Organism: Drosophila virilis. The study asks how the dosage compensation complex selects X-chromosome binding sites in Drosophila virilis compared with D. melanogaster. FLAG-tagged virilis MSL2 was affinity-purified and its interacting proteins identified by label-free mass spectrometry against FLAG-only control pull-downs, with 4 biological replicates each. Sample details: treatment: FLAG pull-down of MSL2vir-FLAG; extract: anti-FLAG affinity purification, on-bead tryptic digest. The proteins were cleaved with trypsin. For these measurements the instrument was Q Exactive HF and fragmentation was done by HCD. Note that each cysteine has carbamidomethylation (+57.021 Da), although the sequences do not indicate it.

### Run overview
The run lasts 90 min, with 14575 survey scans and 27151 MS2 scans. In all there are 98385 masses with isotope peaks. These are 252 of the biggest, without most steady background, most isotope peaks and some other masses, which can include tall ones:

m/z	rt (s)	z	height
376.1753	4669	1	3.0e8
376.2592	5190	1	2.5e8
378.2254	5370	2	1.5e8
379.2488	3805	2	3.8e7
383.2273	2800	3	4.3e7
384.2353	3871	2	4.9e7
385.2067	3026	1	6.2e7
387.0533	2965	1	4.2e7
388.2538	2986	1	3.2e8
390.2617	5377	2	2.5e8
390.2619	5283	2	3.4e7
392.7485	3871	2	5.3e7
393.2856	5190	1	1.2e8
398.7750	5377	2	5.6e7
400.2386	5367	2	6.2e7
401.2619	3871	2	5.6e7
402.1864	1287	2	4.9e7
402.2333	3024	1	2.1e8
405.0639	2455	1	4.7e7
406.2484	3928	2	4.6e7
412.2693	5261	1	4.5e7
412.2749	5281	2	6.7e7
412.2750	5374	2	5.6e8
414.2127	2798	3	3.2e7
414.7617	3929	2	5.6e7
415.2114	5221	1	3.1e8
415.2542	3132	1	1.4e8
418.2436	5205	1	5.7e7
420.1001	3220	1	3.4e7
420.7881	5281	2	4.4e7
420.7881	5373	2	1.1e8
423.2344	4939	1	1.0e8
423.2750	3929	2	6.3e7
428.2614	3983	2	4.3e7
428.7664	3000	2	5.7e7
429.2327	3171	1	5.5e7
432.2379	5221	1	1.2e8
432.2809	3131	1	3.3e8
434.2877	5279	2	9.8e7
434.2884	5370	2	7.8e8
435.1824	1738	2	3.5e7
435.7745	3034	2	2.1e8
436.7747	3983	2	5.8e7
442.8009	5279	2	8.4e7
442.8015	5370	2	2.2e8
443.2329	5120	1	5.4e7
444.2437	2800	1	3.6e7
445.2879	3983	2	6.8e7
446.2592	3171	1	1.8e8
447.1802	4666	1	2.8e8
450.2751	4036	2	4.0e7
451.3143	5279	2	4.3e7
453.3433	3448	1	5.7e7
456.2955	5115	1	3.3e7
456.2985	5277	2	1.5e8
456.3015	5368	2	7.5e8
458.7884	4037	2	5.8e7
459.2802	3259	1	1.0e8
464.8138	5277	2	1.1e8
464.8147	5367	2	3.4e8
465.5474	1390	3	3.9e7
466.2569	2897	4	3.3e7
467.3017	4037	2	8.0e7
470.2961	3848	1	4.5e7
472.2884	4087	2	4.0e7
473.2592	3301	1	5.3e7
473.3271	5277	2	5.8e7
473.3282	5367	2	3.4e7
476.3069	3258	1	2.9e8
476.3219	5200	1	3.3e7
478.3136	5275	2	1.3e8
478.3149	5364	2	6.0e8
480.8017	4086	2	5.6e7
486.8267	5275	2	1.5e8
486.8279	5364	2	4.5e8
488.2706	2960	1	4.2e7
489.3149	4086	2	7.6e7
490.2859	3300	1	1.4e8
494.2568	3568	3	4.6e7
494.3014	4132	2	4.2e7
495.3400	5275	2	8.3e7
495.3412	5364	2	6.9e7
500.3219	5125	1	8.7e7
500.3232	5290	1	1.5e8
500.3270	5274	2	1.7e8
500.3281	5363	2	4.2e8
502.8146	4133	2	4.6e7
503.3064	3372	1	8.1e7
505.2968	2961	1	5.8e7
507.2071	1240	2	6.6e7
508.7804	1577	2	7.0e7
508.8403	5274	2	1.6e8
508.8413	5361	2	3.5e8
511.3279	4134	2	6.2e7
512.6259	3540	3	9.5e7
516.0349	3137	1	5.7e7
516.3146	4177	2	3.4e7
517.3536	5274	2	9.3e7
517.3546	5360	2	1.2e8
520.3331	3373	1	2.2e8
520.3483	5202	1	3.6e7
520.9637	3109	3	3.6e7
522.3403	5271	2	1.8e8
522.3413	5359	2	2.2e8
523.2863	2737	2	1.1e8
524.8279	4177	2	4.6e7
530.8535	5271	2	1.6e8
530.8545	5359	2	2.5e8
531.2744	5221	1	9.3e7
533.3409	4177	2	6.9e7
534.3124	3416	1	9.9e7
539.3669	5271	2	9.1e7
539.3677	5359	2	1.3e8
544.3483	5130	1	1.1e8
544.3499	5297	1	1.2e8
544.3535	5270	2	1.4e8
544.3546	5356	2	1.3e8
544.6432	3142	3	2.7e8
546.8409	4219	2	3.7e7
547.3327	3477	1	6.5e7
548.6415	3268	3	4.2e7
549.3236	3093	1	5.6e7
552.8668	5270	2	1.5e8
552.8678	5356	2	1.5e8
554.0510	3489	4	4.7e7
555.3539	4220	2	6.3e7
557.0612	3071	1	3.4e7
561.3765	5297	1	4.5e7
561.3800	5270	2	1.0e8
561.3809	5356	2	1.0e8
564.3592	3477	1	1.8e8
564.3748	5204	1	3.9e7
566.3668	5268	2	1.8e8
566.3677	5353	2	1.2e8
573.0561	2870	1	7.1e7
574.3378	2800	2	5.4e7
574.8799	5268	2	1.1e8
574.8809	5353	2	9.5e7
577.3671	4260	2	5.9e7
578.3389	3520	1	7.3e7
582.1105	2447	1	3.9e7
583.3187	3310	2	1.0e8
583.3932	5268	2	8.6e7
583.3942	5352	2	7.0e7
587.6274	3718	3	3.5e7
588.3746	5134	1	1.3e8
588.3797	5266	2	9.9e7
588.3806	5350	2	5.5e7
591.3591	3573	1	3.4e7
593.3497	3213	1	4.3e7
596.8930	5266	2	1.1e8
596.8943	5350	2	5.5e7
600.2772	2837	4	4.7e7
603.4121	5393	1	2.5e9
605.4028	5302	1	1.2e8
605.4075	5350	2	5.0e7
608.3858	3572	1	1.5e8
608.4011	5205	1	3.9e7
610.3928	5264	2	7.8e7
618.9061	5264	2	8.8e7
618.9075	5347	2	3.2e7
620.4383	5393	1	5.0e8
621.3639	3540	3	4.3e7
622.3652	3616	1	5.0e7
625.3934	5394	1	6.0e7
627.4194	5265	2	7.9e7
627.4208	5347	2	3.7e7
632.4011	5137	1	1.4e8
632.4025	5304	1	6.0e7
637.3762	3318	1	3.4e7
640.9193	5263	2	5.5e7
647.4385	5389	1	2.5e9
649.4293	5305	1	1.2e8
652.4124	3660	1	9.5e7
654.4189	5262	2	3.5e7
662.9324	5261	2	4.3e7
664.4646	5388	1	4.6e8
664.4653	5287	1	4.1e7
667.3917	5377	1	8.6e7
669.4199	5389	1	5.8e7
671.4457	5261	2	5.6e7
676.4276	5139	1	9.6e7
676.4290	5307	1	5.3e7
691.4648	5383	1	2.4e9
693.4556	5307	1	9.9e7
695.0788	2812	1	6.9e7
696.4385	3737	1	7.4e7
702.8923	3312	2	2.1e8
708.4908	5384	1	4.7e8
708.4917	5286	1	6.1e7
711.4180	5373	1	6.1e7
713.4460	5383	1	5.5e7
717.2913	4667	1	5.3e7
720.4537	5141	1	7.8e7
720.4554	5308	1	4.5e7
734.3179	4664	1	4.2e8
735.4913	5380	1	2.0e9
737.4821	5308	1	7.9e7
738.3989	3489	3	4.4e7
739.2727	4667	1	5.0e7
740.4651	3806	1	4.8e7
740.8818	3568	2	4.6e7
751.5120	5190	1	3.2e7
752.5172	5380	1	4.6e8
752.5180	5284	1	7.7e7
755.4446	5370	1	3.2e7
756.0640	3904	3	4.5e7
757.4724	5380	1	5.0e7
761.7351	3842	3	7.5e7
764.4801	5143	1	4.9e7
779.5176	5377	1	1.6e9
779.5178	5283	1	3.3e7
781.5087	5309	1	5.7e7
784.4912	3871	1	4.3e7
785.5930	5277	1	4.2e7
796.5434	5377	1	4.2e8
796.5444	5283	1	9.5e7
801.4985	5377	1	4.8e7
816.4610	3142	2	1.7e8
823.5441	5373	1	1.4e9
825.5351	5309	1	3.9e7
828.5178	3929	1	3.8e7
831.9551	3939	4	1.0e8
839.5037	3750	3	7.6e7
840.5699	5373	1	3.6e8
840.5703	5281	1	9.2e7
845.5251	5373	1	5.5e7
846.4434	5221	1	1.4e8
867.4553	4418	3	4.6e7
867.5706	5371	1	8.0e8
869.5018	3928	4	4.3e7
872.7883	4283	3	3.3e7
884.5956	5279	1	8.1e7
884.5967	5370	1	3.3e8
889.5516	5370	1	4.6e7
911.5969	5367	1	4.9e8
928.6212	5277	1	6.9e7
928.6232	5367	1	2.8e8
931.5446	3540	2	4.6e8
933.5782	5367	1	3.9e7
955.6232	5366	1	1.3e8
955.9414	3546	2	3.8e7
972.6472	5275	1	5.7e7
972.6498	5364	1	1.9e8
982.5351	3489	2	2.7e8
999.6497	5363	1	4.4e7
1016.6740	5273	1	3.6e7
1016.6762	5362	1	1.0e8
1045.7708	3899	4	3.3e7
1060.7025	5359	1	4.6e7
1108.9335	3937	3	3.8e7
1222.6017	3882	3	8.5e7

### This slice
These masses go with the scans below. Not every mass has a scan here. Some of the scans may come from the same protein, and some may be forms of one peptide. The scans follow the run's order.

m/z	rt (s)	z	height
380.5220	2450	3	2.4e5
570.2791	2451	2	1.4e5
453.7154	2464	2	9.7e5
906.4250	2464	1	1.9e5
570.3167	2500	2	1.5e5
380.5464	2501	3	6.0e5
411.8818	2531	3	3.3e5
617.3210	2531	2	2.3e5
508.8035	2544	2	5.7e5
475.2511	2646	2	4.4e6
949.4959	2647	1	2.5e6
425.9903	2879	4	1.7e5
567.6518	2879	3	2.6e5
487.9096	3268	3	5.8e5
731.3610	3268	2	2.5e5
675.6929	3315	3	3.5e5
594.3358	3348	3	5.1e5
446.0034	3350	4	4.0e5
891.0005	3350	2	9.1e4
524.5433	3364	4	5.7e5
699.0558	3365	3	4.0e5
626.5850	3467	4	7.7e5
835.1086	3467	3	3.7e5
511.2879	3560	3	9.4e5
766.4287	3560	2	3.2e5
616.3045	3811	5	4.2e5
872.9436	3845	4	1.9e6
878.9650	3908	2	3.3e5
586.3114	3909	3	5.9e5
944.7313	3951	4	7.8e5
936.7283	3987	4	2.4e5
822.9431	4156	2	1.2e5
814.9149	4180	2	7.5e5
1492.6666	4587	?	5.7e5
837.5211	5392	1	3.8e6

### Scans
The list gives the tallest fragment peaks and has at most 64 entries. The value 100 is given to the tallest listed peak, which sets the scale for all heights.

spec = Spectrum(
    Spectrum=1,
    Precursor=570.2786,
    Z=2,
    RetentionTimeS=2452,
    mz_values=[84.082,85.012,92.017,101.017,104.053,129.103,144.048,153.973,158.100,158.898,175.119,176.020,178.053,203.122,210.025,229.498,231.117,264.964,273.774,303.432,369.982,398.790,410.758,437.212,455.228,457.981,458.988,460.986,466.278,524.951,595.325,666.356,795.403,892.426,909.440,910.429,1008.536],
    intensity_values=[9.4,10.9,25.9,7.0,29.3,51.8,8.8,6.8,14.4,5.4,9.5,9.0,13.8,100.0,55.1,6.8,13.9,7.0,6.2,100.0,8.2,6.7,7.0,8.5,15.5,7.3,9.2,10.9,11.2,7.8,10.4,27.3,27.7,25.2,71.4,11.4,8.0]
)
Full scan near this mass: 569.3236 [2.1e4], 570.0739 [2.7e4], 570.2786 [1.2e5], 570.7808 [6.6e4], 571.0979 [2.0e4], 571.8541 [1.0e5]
Sequences that fit: {"MVNEAEKYR": 0.99}
Annotated peaks: 175.119 (y1 +R), 466.278 (y3 +KY), 595.325 (y4 +E), 666.356 (y5 +A), 795.403 (y6 +E), 909.440 (y7 +N), 455.228 (y7^2+), 231.117 (b2 +MV), 892.426 (y7-NH3), 203.122 (a2), 84.082 (imm K-NH3), 104.053 (imm M)

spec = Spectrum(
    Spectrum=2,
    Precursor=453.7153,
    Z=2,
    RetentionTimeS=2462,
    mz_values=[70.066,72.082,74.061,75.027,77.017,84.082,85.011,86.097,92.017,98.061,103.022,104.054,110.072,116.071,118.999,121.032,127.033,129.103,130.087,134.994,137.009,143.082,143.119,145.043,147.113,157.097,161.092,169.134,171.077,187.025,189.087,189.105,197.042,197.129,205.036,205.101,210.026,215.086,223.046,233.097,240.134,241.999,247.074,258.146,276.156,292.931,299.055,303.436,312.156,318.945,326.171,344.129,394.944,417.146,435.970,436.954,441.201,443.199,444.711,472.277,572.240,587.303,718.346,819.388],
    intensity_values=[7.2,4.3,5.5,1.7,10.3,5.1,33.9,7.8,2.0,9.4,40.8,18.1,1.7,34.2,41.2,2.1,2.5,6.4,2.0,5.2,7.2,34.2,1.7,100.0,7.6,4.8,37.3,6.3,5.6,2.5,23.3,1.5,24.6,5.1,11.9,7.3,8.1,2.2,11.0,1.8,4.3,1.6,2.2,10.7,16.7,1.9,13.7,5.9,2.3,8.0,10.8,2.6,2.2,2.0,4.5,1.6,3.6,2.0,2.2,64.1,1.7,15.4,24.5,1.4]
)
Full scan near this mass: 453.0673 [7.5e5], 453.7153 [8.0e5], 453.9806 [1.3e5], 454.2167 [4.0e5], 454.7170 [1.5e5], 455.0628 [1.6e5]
Sequences that fit: {"STMDPVEK": 0.99}
Annotated peaks: 147.113 (y1 +K), 276.156 (y2 +E), 472.277 (y4 +PV), 587.303 (y5 +D), 718.346 (y6 +M), 819.388 (y7 +T), 189.087 (b2 +ST), 129.103 (y1-H2O), 130.087 (y1-NH3), 258.146 (y2-H2O), 171.077 (b2-H2O), 417.146 (b4-H2O), 161.092 (a2), 444.711 (p-H2O^2+), 312.156 (int DPV), 326.171 (int PVE), 344.129 (int MDP), 441.201 (int DPVE), 443.199 (int MDPV), 70.066 (imm P), 72.082 (imm V), 74.061 (imm T), 84.082 (imm K-NH3), 104.054 (imm M)

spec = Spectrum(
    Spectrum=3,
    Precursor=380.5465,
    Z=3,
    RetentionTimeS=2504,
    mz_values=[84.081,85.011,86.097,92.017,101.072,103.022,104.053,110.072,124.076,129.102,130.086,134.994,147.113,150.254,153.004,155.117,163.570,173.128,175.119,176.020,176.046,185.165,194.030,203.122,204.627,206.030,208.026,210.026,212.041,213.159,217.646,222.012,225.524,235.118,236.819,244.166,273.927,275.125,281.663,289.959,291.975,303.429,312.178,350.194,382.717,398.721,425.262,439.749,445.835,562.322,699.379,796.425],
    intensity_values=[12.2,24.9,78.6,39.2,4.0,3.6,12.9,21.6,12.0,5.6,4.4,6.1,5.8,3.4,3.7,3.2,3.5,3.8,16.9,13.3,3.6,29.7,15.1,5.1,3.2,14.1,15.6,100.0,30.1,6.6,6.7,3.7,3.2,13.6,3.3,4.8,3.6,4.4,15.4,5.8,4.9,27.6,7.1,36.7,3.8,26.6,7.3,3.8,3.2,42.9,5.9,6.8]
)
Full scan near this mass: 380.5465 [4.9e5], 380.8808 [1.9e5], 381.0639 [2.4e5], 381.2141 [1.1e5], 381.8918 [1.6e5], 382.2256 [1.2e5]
Sequences that fit: {"LVMPHHLHR": 0.99}
Annotated peaks: 175.119 (y1 +R), 312.178 (y2 +H), 425.262 (y3 +L), 562.322 (y4 +H), 281.663 (y4^2+), 699.379 (y5 +H), 350.194 (y5^2+), 796.425 (y6 +P), 398.721 (y6^2+), 213.159 (b2 +LV), 185.165 (a2), 235.118 (int PH), 275.125 (int HH), 86.097 (imm L/I), 104.053 (imm M), 110.072 (imm H)

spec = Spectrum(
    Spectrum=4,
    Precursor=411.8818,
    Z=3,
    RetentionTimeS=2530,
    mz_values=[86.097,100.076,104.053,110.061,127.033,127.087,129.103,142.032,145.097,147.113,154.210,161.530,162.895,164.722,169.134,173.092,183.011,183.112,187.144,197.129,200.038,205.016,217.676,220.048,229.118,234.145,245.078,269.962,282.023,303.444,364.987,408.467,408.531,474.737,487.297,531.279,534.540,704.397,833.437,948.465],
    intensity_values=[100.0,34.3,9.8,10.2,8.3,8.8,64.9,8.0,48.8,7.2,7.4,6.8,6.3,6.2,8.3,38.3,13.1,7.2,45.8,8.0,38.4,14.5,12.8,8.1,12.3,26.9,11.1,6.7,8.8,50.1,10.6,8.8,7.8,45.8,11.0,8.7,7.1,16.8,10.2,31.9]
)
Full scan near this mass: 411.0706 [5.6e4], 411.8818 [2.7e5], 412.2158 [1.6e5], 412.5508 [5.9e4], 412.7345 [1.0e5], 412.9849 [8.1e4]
Sequences that fit: {"ATLDEDNLKSK": 0.99}
Annotated peaks: 147.113 (y1 +K), 234.145 (y2 +S), 704.397 (y6), 833.437 (y7 +E), 948.465 (y8 +D), 474.737 (y8^2+), 531.279 (y9^2+ +L), 173.092 (b2 +AT), 129.103 (y1-H2O), 145.097 (a2), 229.118 (int LD), 245.078 (int DE), 86.097 (imm L/I)

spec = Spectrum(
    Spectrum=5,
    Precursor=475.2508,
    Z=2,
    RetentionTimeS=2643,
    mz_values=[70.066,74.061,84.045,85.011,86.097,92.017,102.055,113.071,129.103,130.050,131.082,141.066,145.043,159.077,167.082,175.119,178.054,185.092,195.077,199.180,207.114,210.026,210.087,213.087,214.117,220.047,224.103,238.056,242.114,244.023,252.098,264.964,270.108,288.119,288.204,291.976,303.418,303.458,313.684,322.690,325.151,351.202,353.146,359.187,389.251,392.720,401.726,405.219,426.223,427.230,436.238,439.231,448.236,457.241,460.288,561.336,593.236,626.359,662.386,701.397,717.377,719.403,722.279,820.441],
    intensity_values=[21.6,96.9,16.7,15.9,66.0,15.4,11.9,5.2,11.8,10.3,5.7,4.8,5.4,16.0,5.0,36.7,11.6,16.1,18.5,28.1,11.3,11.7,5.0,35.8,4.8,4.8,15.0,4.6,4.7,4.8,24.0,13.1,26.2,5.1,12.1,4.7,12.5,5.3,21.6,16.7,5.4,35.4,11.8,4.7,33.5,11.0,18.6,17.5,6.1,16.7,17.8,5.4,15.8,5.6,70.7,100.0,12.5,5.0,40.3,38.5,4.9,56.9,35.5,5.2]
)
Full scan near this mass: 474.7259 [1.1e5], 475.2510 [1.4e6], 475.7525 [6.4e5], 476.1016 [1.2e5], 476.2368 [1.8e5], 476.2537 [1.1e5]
Sequences that fit: {"[Acetyl]-STGTTATIR": 0.99}
Annotated peaks: 175.119 (y1 +R), 288.204 (y2 +I), 389.251 (y3 +T), 460.288 (y4 +A), 561.336 (y5 +T), 662.386 (y6 +T), 719.403 (y7 +G), 130.050 (b1 +[Acetyl]-S), 288.119 (b3 +TG), 322.690 (y6-H2O^2+), 701.397 (y7-H2O), 351.202 (y7-H2O^2+), 401.726 (y8-H2O^2+), 213.087 (b2-H2O), 270.108 (b3-H2O), 102.055 (a1), 131.082 (int TG-CO), 141.066 (int TG-H2O), 159.077 (int TG), 74.061 (imm T), 86.097 (imm L/I)

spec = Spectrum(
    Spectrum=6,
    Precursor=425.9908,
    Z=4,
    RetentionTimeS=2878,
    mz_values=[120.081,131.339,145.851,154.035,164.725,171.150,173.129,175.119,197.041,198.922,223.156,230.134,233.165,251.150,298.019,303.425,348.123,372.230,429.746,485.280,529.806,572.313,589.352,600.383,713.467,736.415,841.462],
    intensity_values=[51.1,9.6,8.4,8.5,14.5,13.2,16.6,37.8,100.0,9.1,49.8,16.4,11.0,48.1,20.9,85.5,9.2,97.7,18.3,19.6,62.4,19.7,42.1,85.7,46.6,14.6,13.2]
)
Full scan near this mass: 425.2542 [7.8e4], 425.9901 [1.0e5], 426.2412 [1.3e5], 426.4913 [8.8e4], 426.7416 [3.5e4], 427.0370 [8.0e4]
Sequences that fit: {"TRLNSATVDLRTPTR": 0.90}
Annotated peaks: 175.119 (y1 +R), 372.230 (y6^2+), 429.746 (y7^2+ +D), 529.806 (y9^2+ +TV), 485.280 (b4), 572.313 (b5 +S), 841.462 (y7-NH3)

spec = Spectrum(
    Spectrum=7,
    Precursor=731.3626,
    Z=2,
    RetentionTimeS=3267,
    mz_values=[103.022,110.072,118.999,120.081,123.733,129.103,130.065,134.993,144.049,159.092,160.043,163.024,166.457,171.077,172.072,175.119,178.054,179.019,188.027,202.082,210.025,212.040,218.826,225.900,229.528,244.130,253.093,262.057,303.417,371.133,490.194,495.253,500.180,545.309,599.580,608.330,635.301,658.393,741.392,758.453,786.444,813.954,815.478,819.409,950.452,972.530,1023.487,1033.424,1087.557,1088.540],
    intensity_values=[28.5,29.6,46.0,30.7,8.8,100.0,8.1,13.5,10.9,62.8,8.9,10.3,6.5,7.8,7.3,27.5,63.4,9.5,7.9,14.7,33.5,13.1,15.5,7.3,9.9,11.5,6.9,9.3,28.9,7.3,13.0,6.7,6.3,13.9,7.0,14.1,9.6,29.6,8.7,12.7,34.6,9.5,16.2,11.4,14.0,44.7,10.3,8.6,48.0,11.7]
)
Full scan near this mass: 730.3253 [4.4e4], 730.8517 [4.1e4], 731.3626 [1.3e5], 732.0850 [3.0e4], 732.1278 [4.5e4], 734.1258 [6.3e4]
Sequences that fit: {"MDKDWQLQIER": 0.99}
Annotated peaks: 175.119 (y1 +R), 545.309 (y4 +QIE), 658.393 (y5 +L), 786.444 (y6 +Q), 972.530 (y7 +W), 1087.557 (y8 +D), 608.330 (y9^2+ +K), 490.194 (b4), 635.301 (b10-H2O^2+), 159.092 (imm W)

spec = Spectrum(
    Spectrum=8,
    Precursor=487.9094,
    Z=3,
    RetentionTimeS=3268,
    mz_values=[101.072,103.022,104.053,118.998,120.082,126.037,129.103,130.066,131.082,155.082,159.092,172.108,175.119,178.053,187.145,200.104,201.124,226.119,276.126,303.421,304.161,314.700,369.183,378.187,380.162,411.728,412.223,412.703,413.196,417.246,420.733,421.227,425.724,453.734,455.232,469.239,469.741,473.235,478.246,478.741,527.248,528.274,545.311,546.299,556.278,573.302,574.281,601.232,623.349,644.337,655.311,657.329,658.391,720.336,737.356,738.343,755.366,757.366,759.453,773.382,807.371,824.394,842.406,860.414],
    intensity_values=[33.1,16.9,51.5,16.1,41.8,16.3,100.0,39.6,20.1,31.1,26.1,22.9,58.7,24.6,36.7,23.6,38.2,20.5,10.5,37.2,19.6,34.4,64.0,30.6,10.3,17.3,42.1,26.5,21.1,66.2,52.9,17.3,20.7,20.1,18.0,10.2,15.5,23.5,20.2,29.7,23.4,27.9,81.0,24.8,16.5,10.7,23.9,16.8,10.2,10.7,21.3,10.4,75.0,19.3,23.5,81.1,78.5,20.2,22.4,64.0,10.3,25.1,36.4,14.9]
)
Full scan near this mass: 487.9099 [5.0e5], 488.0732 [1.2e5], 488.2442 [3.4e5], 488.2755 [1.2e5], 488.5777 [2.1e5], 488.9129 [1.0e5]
Same neutral mass as scan 7, at another charge and at about the same time. Shared peaks include scan 7's y1, y4 and y5.
Sequences that fit: {"MDKDWQLQIER": 0.99}
Annotated peaks: 175.119 (y1 +R), 304.161 (y2 +E), 417.246 (y3 +I), 545.311 (y4 +Q), 658.391 (y5 +L), 528.274 (y4-NH3), 657.329 (y10-NH3^2+), 101.072 (imm Q), 104.053 (imm M), 159.092 (imm W)

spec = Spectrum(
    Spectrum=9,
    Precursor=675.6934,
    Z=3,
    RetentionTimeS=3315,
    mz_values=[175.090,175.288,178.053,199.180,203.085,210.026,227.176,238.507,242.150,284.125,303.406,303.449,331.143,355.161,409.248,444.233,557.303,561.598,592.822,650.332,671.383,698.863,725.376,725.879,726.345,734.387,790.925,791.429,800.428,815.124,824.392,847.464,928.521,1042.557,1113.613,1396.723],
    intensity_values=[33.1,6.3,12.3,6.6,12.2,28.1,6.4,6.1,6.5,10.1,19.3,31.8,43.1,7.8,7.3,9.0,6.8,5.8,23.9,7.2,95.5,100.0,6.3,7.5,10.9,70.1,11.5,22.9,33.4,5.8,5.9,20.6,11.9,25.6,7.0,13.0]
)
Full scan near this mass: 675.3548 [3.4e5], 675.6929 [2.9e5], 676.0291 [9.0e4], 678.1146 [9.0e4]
Sequences that fit: {"AMQLLAPDAANKEPQSLAR via the M+1 peak": 0.99}
Annotated peaks: 671.383 (y6), 800.428 (y7 +E), 928.521 (y8 +K), 1042.557 (y9 +N), 1113.613 (y10 +A), 592.822 (y11^2+ +A), 650.332 (y12^2+ +D), 1396.723 (y13 +P), 698.863 (y13^2+), 734.387 (y14^2+ +A), 790.925 (y15^2+ +L), 847.464 (y16^2+ +L), 203.085 (b2 +AM), 331.143 (b3 +Q), 444.233 (b4 +L), 557.303 (b5 +L), 725.879 (b14^2+), 725.376 (y14-H2O^2+), 175.090 (a2), 199.180 (int LL-CO), 227.176 (int LL), 242.150 (int QL), 284.125 (int APD), 355.161 (int EPQ), 791.429 (y15^2+ M+1)

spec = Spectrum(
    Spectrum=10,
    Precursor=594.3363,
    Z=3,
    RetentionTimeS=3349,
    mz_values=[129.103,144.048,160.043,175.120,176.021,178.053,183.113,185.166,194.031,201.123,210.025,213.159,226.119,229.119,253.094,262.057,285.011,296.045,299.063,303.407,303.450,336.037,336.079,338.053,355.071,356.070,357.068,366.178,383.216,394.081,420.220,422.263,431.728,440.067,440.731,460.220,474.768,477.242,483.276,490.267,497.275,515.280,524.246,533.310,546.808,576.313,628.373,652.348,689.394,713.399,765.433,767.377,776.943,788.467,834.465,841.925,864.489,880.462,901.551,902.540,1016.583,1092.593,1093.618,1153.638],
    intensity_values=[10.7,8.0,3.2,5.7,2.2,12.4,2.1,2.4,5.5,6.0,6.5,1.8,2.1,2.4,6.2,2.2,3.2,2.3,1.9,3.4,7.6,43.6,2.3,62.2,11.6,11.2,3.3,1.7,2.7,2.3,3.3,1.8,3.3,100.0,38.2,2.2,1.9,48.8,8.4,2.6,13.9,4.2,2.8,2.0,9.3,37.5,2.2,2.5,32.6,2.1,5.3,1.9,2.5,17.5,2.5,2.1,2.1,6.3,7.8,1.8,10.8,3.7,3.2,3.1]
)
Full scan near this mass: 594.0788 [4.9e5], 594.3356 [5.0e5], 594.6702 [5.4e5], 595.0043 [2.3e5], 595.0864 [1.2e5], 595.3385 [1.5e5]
Sequences that fit: {"LDKSAIHDIVLVGGSTR": 0.99}
Annotated peaks: 175.120 (y1 +R), 420.220 (y4 +GST), 477.242 (y5 +G), 576.313 (y6 +V), 689.394 (y7 +L), 788.467 (y8 +V), 901.551 (y9 +I), 1016.583 (y10 +D), 1153.638 (y11 +H), 776.943 (y15^2+), 834.465 (y16^2+ +D), 229.119 (b2 +LD), 515.280 (b5 +KSA), 628.373 (b6 +I), 765.433 (b7 +H), 383.216 (b7^2+), 880.462 (b8 +D), 440.731 (b8^2+), 497.275 (b9^2+ +I), 1092.593 (b10 +V), 546.808 (b10^2+), 460.220 (y5-NH3), 431.728 (b8-H2O^2+), 201.123 (a2), 185.166 (int IV-CO), 213.159 (int IV), 253.094 (int HD), 366.178 (int IHD)

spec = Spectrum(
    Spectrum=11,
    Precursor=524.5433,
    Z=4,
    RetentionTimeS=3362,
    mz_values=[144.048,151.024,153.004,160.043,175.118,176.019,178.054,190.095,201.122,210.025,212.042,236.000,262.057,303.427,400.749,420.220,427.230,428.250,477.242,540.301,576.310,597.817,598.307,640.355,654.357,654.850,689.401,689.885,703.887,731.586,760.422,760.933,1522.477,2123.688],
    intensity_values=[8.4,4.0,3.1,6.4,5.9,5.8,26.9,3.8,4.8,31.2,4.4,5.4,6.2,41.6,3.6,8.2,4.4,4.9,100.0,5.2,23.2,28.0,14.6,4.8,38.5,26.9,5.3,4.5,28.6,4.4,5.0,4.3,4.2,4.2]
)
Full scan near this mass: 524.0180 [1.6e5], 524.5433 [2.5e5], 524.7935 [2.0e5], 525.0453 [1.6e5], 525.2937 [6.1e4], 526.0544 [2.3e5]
Compared with scan 10, the neutral mass is about 314.16 Da heavier. Shared peaks include scan 10's y1, y4, y5, y6 and y7. Moved by the same mass, divided by the ion's charge: scan 10's b7^2+ to 540.301 (b10^2+ here), b8^2+ to 597.817 (b11^2+ here), b9^2+ to 654.357 (b12^2+ here), b10^2+ to 703.887 (b13^2+ here).
Sequences that fit: {"DAKLDKSAIHDIVLVGGSTR": 0.90}
Annotated peaks: 175.118 (y1 +R), 420.220 (y4 +GST), 477.242 (y5 +G), 576.310 (y6 +V), 689.401 (y7 +L), 428.250 (b4), 540.301 (b10^2+), 597.817 (b11^2+ +D), 654.357 (b12^2+ +I), 703.887 (b13^2+ +V), 760.422 (b14^2+ +L)

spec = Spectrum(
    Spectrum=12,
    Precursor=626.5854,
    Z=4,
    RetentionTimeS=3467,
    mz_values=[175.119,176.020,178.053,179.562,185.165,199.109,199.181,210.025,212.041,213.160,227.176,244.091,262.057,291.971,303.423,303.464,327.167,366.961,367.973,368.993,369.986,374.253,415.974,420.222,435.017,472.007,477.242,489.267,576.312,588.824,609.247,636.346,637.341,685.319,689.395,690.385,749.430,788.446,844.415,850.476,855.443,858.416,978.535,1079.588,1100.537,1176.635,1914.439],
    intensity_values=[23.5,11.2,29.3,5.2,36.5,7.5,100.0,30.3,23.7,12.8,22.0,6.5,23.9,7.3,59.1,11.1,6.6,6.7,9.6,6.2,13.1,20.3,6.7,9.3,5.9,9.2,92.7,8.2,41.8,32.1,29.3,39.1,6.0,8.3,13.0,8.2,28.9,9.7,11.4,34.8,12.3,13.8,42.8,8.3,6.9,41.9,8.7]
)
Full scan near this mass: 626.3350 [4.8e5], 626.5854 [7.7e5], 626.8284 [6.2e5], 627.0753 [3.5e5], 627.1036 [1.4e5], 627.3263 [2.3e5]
Sequences that fit: {"LIGDAAKNQVAMNPTQTIFDAKR via the M+1 peak": 0.85}
Annotated peaks: 175.119 (y1 +R), 374.253 (y3 +AK), 636.346 (y5 +FD), 749.430 (y6 +I), 850.476 (y7 +T), 978.535 (y8 +Q), 1079.588 (y9 +T), 1176.635 (y10 +P), 588.824 (y10^2+), 227.176 (b2 +LI), 199.181 (a2), 199.109 (int PT), 244.091 (int GDA), 327.167 (int PTQ)

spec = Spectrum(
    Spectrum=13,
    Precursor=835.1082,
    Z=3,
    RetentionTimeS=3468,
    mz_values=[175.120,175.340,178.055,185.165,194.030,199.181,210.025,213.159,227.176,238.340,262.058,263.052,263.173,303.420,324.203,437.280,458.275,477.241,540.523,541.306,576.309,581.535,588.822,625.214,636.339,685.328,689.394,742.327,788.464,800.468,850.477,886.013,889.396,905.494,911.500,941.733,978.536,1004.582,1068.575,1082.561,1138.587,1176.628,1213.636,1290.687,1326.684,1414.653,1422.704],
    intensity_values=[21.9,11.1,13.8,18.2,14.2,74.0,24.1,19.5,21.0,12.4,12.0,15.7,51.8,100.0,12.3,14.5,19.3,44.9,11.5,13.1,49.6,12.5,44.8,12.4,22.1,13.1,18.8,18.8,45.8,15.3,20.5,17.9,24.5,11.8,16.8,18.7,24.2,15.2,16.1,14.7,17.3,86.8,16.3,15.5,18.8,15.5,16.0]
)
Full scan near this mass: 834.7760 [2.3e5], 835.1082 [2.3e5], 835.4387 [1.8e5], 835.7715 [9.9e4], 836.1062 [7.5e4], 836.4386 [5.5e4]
Sequences that fit: {"LIGDAAKNQVAMNPTQTIFDAKR via the M+1 peak": 0.90}
Annotated peaks: 175.120 (y1 +R), 636.339 (y5), 850.477 (y7 +TI), 978.536 (y8 +Q), 1176.628 (y10 +PT), 588.822 (y10^2+), 1290.687 (y11 +N), 1138.587 (y21^2+), 227.176 (b2 +LI), 541.306 (b6), 911.500 (b9 +KNQ), 1326.684 (b13), 199.181 (a2)

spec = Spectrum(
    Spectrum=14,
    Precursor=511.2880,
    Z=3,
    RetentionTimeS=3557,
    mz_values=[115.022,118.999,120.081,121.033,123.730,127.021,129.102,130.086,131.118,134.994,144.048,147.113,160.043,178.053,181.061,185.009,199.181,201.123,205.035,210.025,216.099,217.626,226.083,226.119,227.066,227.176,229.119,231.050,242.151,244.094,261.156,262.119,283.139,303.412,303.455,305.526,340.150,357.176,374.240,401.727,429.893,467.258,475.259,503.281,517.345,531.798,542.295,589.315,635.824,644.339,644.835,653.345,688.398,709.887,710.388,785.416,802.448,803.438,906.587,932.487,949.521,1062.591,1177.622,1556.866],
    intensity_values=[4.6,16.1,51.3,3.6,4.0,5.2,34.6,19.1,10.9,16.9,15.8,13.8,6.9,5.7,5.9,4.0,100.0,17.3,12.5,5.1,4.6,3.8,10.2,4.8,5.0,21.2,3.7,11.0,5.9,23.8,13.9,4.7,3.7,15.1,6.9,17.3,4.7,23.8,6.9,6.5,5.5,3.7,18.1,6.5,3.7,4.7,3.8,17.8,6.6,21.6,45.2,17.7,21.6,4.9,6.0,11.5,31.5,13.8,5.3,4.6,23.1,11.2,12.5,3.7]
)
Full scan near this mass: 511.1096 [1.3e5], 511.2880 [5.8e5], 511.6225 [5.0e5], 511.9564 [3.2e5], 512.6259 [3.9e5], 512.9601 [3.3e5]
Sequences that fit: {"LLQDLFNGKELNK": 0.99}
Annotated peaks: 147.113 (y1 +K), 261.156 (y2 +N), 374.240 (y3 +L), 503.281 (y4 +E), 688.398 (y6 +GK), 802.448 (y7 +N), 401.727 (y7^2+), 475.259 (y8^2+ +F), 1062.591 (y9 +L), 531.798 (y9^2+), 1177.622 (y10 +D), 589.315 (y10^2+), 653.345 (y11^2+ +Q), 709.887 (y12^2+ +L), 227.176 (b2 +LL), 129.102 (y1-H2O), 130.086 (y1-NH3), 785.416 (y7-NH3), 932.487 (y8-NH3), 644.339 (y11-H2O^2+), 644.835 (y11-NH3^2+), 199.181 (a2), 201.123 (int DL-CO), 216.099 (int QD-CO), 229.119 (int DL), 242.151 (int LQ), 244.094 (int QD), 262.119 (int FN), 357.176 (int LQD), 120.081 (imm F), 710.388 (y12^2+ M+1)

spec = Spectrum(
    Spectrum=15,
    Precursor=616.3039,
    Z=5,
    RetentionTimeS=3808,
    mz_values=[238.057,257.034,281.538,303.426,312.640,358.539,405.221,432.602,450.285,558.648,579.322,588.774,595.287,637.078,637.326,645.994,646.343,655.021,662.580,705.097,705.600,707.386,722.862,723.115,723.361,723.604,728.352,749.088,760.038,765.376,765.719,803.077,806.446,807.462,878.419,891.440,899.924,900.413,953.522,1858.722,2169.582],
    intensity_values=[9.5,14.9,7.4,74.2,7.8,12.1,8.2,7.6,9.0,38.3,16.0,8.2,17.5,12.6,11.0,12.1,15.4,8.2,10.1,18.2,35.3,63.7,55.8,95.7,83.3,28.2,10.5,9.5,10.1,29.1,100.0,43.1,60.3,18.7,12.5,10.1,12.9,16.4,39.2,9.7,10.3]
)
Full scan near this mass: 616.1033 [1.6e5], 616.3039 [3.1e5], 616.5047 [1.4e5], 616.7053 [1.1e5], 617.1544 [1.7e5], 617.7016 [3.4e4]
Sequences that fit: {"STAGDTHLGGEDFDNRLVTHFVQEFKR via the M+1 peak": 0.85}
Annotated peaks: 450.285 (y3 +FKR), 579.322 (y4 +E), 707.386 (y5 +Q), 806.446 (y6 +V), 953.522 (y7 +F), 558.648 (y13^3+), 765.376 (y19^3+), 803.077 (y20^3+ +L), 637.326 (y10-NH3^2+)

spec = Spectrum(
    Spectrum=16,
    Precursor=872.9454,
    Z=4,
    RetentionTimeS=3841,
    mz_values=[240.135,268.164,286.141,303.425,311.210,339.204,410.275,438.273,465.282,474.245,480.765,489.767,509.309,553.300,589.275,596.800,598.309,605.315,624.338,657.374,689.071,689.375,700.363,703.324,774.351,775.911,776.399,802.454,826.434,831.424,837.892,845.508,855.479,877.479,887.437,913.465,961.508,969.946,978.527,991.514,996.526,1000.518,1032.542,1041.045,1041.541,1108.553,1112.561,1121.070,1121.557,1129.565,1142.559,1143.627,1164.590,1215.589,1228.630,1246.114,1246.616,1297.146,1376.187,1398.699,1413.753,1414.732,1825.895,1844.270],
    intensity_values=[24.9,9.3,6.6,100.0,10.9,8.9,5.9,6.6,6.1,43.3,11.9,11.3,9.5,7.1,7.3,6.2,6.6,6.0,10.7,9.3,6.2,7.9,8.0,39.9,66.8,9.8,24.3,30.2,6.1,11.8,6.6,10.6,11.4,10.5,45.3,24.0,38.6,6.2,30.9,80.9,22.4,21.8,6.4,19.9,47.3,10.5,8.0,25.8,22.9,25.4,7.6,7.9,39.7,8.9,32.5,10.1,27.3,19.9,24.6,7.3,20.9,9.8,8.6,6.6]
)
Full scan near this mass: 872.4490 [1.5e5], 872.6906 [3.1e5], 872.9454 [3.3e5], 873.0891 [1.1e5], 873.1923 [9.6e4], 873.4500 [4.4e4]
Sequences that fit: {"APAVGIDLGTTYSCVGVFQHGKVEIIANDQGNR via the M+2 peak": 0.99}
Annotated peaks: 474.245 (y4), 589.275 (y5 +D), 703.324 (y6 +N), 774.351 (y7 +A), 887.437 (y8 +I), 1000.518 (y9 +I), 1129.565 (y10 +E), 1228.630 (y11 +V), 1413.753 (y13 +GK), 775.911 (y14^2+ +H), 913.465 (y16^2+ +FQ), 991.514 (y18^2+ +GV), 1041.045 (y19^2+ +V), 1121.070 (y20^2+ +C), 1164.590 (y21^2+ +S), 1246.114 (y22^2+ +Y), 240.135 (b3 +APA), 339.204 (b4 +V), 509.309 (b6 +GI), 624.338 (b7 +D), 996.526 (b11), 1246.616 (b13 +YS), 831.424 (y15-NH3^2+), 1032.542 (y19-NH3^2+), 1112.561 (y20-NH3^2+), 877.479 (b10-H2O), 978.527 (b11-H2O), 1121.557 (b22-NH3^2+), 311.210 (a4), 268.164 (int PAV), 286.141 (int GID), 438.273 (int PAVGI), 553.300 (int PAVGID), 1041.541 (y19^2+ M+1)

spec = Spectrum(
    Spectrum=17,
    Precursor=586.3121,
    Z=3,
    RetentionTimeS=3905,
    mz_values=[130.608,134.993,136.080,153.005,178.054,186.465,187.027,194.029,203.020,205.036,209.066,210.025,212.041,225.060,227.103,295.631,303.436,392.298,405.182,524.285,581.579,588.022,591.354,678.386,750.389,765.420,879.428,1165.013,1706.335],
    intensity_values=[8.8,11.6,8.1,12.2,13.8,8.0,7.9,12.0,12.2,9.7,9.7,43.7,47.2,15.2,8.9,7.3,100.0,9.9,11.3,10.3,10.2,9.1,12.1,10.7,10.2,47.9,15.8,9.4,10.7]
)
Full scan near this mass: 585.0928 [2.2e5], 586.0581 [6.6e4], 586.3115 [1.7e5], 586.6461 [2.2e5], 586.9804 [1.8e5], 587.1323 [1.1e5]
Sequences that fit: {"KTFFPEEISSMVLTK": 0.90}
Annotated peaks: 591.354 (y5), 678.386 (y6 +S), 765.420 (y7 +S), 524.285 (b4), 750.389 (b6 +PE), 879.428 (b7 +E), 405.182 (int SSMV)

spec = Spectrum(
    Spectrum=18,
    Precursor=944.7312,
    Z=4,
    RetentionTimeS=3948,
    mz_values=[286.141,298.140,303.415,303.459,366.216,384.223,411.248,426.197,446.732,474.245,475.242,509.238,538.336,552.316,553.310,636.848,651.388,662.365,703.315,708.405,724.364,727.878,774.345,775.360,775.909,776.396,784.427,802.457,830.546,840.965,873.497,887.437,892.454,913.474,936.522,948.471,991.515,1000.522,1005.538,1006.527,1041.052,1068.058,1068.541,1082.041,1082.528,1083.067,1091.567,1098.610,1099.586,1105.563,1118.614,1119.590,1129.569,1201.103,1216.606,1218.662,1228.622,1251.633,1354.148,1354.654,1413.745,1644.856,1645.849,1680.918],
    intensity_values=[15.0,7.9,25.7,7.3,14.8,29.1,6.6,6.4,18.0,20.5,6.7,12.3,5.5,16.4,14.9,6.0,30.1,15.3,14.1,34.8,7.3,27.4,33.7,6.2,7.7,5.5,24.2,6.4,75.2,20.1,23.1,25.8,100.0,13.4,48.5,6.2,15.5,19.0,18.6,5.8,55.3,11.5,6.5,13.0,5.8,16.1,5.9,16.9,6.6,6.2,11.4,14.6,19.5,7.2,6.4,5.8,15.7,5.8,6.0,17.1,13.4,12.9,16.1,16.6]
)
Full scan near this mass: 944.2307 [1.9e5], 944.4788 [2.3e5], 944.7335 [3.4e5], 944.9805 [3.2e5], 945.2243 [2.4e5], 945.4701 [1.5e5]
Sequences that fit: {"AKAPAIGIDLGTTYSCVGVWQNNKVEIIANDQGNR via the M+3 peak": 0.20, "AKAPAIGIDLGTTYSCVGVWQN[Deamidated]NKVEIIANDQGNR via the M+2 peak": 0.15, "AKAPAIGIDLGTTYSCVGVWQNN[Deamidated]KVEIIANDQGNR via the M+2 peak": 0.15}
The 1 Da shift has two readings: isotope or deamidation.
Annotated peaks (best match): 474.245 (y4), 703.315 (y6 +ND), 774.345 (y7 +A), 887.437 (y8 +I), 1000.522 (y9 +I), 1129.569 (y10 +E), 1228.622 (y11 +V), 1201.103 (y21^2+), 1068.541 (y19-H2O^2+)

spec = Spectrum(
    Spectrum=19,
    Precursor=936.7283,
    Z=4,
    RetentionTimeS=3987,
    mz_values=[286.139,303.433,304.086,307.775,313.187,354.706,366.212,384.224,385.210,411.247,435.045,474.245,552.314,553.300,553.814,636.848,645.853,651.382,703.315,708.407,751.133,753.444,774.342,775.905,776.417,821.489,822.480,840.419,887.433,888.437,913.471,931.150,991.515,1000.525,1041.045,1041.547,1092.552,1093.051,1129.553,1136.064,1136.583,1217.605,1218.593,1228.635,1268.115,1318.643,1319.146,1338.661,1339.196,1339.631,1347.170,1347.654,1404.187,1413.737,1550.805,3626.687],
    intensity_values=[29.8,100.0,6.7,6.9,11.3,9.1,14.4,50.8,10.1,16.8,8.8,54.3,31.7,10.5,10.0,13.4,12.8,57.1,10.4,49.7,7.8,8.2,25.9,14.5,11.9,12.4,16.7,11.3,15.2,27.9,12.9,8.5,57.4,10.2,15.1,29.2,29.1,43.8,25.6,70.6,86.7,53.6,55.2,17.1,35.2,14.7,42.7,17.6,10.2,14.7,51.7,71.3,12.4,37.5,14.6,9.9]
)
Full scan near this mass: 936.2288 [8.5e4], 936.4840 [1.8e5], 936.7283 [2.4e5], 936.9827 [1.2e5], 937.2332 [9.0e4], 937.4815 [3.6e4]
Sequences that fit: {"[Acetyl]-SKAPAVGIDLGTTYSCVGVFQHGKVEIIANDQGNR": 0.90}
Annotated peaks: 474.245 (y4), 703.315 (y6 +ND), 774.342 (y7 +A), 887.433 (y8 +I), 1000.525 (y9 +I), 1129.553 (y10 +E), 1228.635 (y11 +V), 1413.737 (y13 +GK), 1550.805 (y14 +H), 775.905 (y14^2+), 913.471 (y16^2+ +FQ), 991.515 (y18^2+ +GV), 1041.045 (y19^2+ +V), 1347.170 (y24^2+), 1338.661 (y24-NH3^2+), 286.139 (int GID), 385.210 (int VGID), 553.300 (int PAVGID), 1041.547 (y19^2+ M+1)

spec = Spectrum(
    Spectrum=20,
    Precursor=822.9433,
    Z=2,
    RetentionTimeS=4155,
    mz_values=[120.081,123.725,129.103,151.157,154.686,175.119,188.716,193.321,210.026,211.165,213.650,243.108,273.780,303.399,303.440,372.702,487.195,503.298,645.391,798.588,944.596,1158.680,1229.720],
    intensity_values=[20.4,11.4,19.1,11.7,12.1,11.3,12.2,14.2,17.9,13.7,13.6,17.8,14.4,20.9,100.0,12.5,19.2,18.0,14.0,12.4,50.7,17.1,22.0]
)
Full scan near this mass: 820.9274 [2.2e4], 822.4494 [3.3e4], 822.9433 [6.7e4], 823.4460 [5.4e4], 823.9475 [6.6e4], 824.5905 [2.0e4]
Sequences that fit: {"[Acetyl]-MNQADVSKLISQLR": 0.80}
Annotated peaks: 175.119 (y1 +R), 503.298 (y4 +SQL), 944.596 (y8), 1158.680 (y10 +DV), 1229.720 (y11 +A), 487.195 (b4)

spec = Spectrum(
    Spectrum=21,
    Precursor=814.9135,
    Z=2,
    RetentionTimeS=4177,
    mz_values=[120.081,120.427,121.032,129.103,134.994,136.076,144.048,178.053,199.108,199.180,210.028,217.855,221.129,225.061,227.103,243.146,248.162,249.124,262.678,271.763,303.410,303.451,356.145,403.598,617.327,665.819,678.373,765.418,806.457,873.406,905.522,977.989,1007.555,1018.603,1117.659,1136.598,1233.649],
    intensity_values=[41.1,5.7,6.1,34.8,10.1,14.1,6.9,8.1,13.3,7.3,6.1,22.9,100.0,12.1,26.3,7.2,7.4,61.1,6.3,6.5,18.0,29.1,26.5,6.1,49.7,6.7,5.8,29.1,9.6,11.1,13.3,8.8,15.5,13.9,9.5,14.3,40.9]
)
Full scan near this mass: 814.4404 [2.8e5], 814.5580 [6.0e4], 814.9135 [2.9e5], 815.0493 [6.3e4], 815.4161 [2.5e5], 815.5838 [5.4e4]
Sequences that fit: {"TFFPEEISSMVLTK": 0.99}
Annotated peaks: 248.162 (y2 +TK), 678.373 (y6), 765.418 (y7 +S), 1007.555 (y9 +EI), 1136.598 (y10 +E), 1233.649 (y11 +P), 617.327 (y11^2+), 249.124 (b2 +TF), 129.103 (y1-H2O), 221.129 (a2), 199.108 (int PE-CO), 227.103 (int PE), 356.145 (int PEE), 120.081 (imm F)

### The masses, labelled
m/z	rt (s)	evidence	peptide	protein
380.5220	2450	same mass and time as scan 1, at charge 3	MVNEAEKYR	Heat shock 70 kDa protein cognate 4 (B4LZZ9)
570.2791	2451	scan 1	MVNEAEKYR	Heat shock 70 kDa protein cognate 4 (B4LZZ9)
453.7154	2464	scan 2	STMDPVEK	Heat shock 70 kDa protein cognate 4 (B4LZZ9)
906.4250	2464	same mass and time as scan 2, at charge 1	STMDPVEK	Heat shock 70 kDa protein cognate 4 (B4LZZ9)
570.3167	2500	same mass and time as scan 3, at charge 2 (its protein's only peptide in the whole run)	LVMPHHLHR	SHSP domain-containing protein (B4LGS9) (rests on one peptide)
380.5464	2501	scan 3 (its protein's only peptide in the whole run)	LVMPHHLHR	SHSP domain-containing protein (B4LGS9) (rests on one peptide)
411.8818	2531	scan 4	ATLDEDNLKSK	Heat shock 70 kDa protein cognate 4 (B4LZZ9)
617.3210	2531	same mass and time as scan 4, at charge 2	ATLDEDNLKSK	Heat shock 70 kDa protein cognate 4 (B4LZZ9)
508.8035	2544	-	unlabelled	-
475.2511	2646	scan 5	[Acetyl]-STGTTATIR	40S ribosomal protein S24 (B4LMN1)
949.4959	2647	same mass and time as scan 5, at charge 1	[Acetyl]-STGTTATIR	40S ribosomal protein S24 (B4LMN1)
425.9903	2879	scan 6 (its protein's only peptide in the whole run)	TRLNSATVDLRTPTR	Uncharacterized protein, isoform A (B4LW50) (rests on one peptide)
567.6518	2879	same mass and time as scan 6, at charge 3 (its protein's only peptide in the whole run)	TRLNSATVDLRTPTR	Uncharacterized protein, isoform A (B4LW50) (rests on one peptide)
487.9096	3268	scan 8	MDKDWQLQIER	GTP-binding nuclear protein (B4M768)
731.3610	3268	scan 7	MDKDWQLQIER	GTP-binding nuclear protein (B4M768)
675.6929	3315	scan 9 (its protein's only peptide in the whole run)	AMQLLAPDAANKEPQSLAR via the M+1 peak	Uncharacterized protein, isoform A (B4LW50) (rests on one peptide)
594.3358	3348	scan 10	LDKSAIHDIVLVGGSTR	Heat shock 70 kDa protein cognate 4 (B4LZZ9)
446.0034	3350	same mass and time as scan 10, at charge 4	LDKSAIHDIVLVGGSTR	Heat shock 70 kDa protein cognate 4 (B4LZZ9)
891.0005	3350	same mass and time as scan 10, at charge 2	LDKSAIHDIVLVGGSTR	Heat shock 70 kDa protein cognate 4 (B4LZZ9)
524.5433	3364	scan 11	DAKLDKSAIHDIVLVGGSTR	Heat shock 70 kDa protein cognate 4 (B4LZZ9)
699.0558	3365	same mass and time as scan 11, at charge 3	DAKLDKSAIHDIVLVGGSTR	Heat shock 70 kDa protein cognate 4 (B4LZZ9)
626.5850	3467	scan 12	LIGDAAKNQVAMNPTQTIFDAKR via the M+1 peak	Heat shock 70 kDa protein cognate 4 (B4LZZ9)
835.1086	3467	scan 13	LIGDAAKNQVAMNPTQTIFDAKR via the M+1 peak	Heat shock 70 kDa protein cognate 4 (B4LZZ9)
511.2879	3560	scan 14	LLQDLFNGKELNK	Heat shock 70 kDa protein cognate 4 (B4LZZ9)
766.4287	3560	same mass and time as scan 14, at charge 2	LLQDLFNGKELNK	Heat shock 70 kDa protein cognate 4 (B4LZZ9)
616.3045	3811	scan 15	STAGDTHLGGEDFDNRLVTHFVQEFKR via the M+1 peak	Heat shock 70 kDa protein cognate 4 (B4LZZ9)
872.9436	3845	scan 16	APAVGIDLGTTYSCVGVFQHGKVEIIANDQGNR via the M+2 peak	Heat shock 70 kDa protein cognate 4 (B4LZZ9)
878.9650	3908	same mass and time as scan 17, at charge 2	KTFFPEEISSMVLTK	Heat shock 70 kDa protein cognate 4 (B4LZZ9)
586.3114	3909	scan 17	KTFFPEEISSMVLTK	Heat shock 70 kDa protein cognate 4 (B4LZZ9)
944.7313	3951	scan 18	AKAPAIGIDLGTTYSCVGVWQNNKVEIIANDQGNR via the M+3 peak (only a guess)	a variant or close relative of Heat shock 70 kDa protein cognate 4 (B4LZZ9), if the peptide is right
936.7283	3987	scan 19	[Acetyl]-SKAPAVGIDLGTTYSCVGVFQHGKVEIIANDQGNR	Heat shock 70 kDa protein cognate 4 (B4LZZ9)
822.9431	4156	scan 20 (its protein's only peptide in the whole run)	[Acetyl]-MNQADVSKLISQLR (uncertain)	Large ribosomal subunit protein bL17m (B4MGR0), if the peptide is right (rests on one peptide)
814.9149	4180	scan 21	TFFPEEISSMVLTK	Heat shock 70 kDa protein cognate 4 (B4LZZ9)
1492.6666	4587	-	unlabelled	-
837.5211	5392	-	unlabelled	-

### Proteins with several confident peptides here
- Scans 1, 2, 4, 10, 11, 12, 13, 14, 15, 16, 17, 19 and 21: 12 peptides of Heat shock 70 kDa protein cognate 4 (Dvir\GJ23202, B4LZZ9). These scans cover residues 2-36, 50-72, 112-126, 221-247, 312-319, 323-342, 349-361, 518-526 and 551-561 of its 652 residues. Scan 18 may belong here too.
- Scans 6 and 9: 2 peptides of Uncharacterized protein, isoform A (Dvir\GJ23558, B4LW50). These scans cover residues 48-62 and 1125-1143 of its 1284 residues.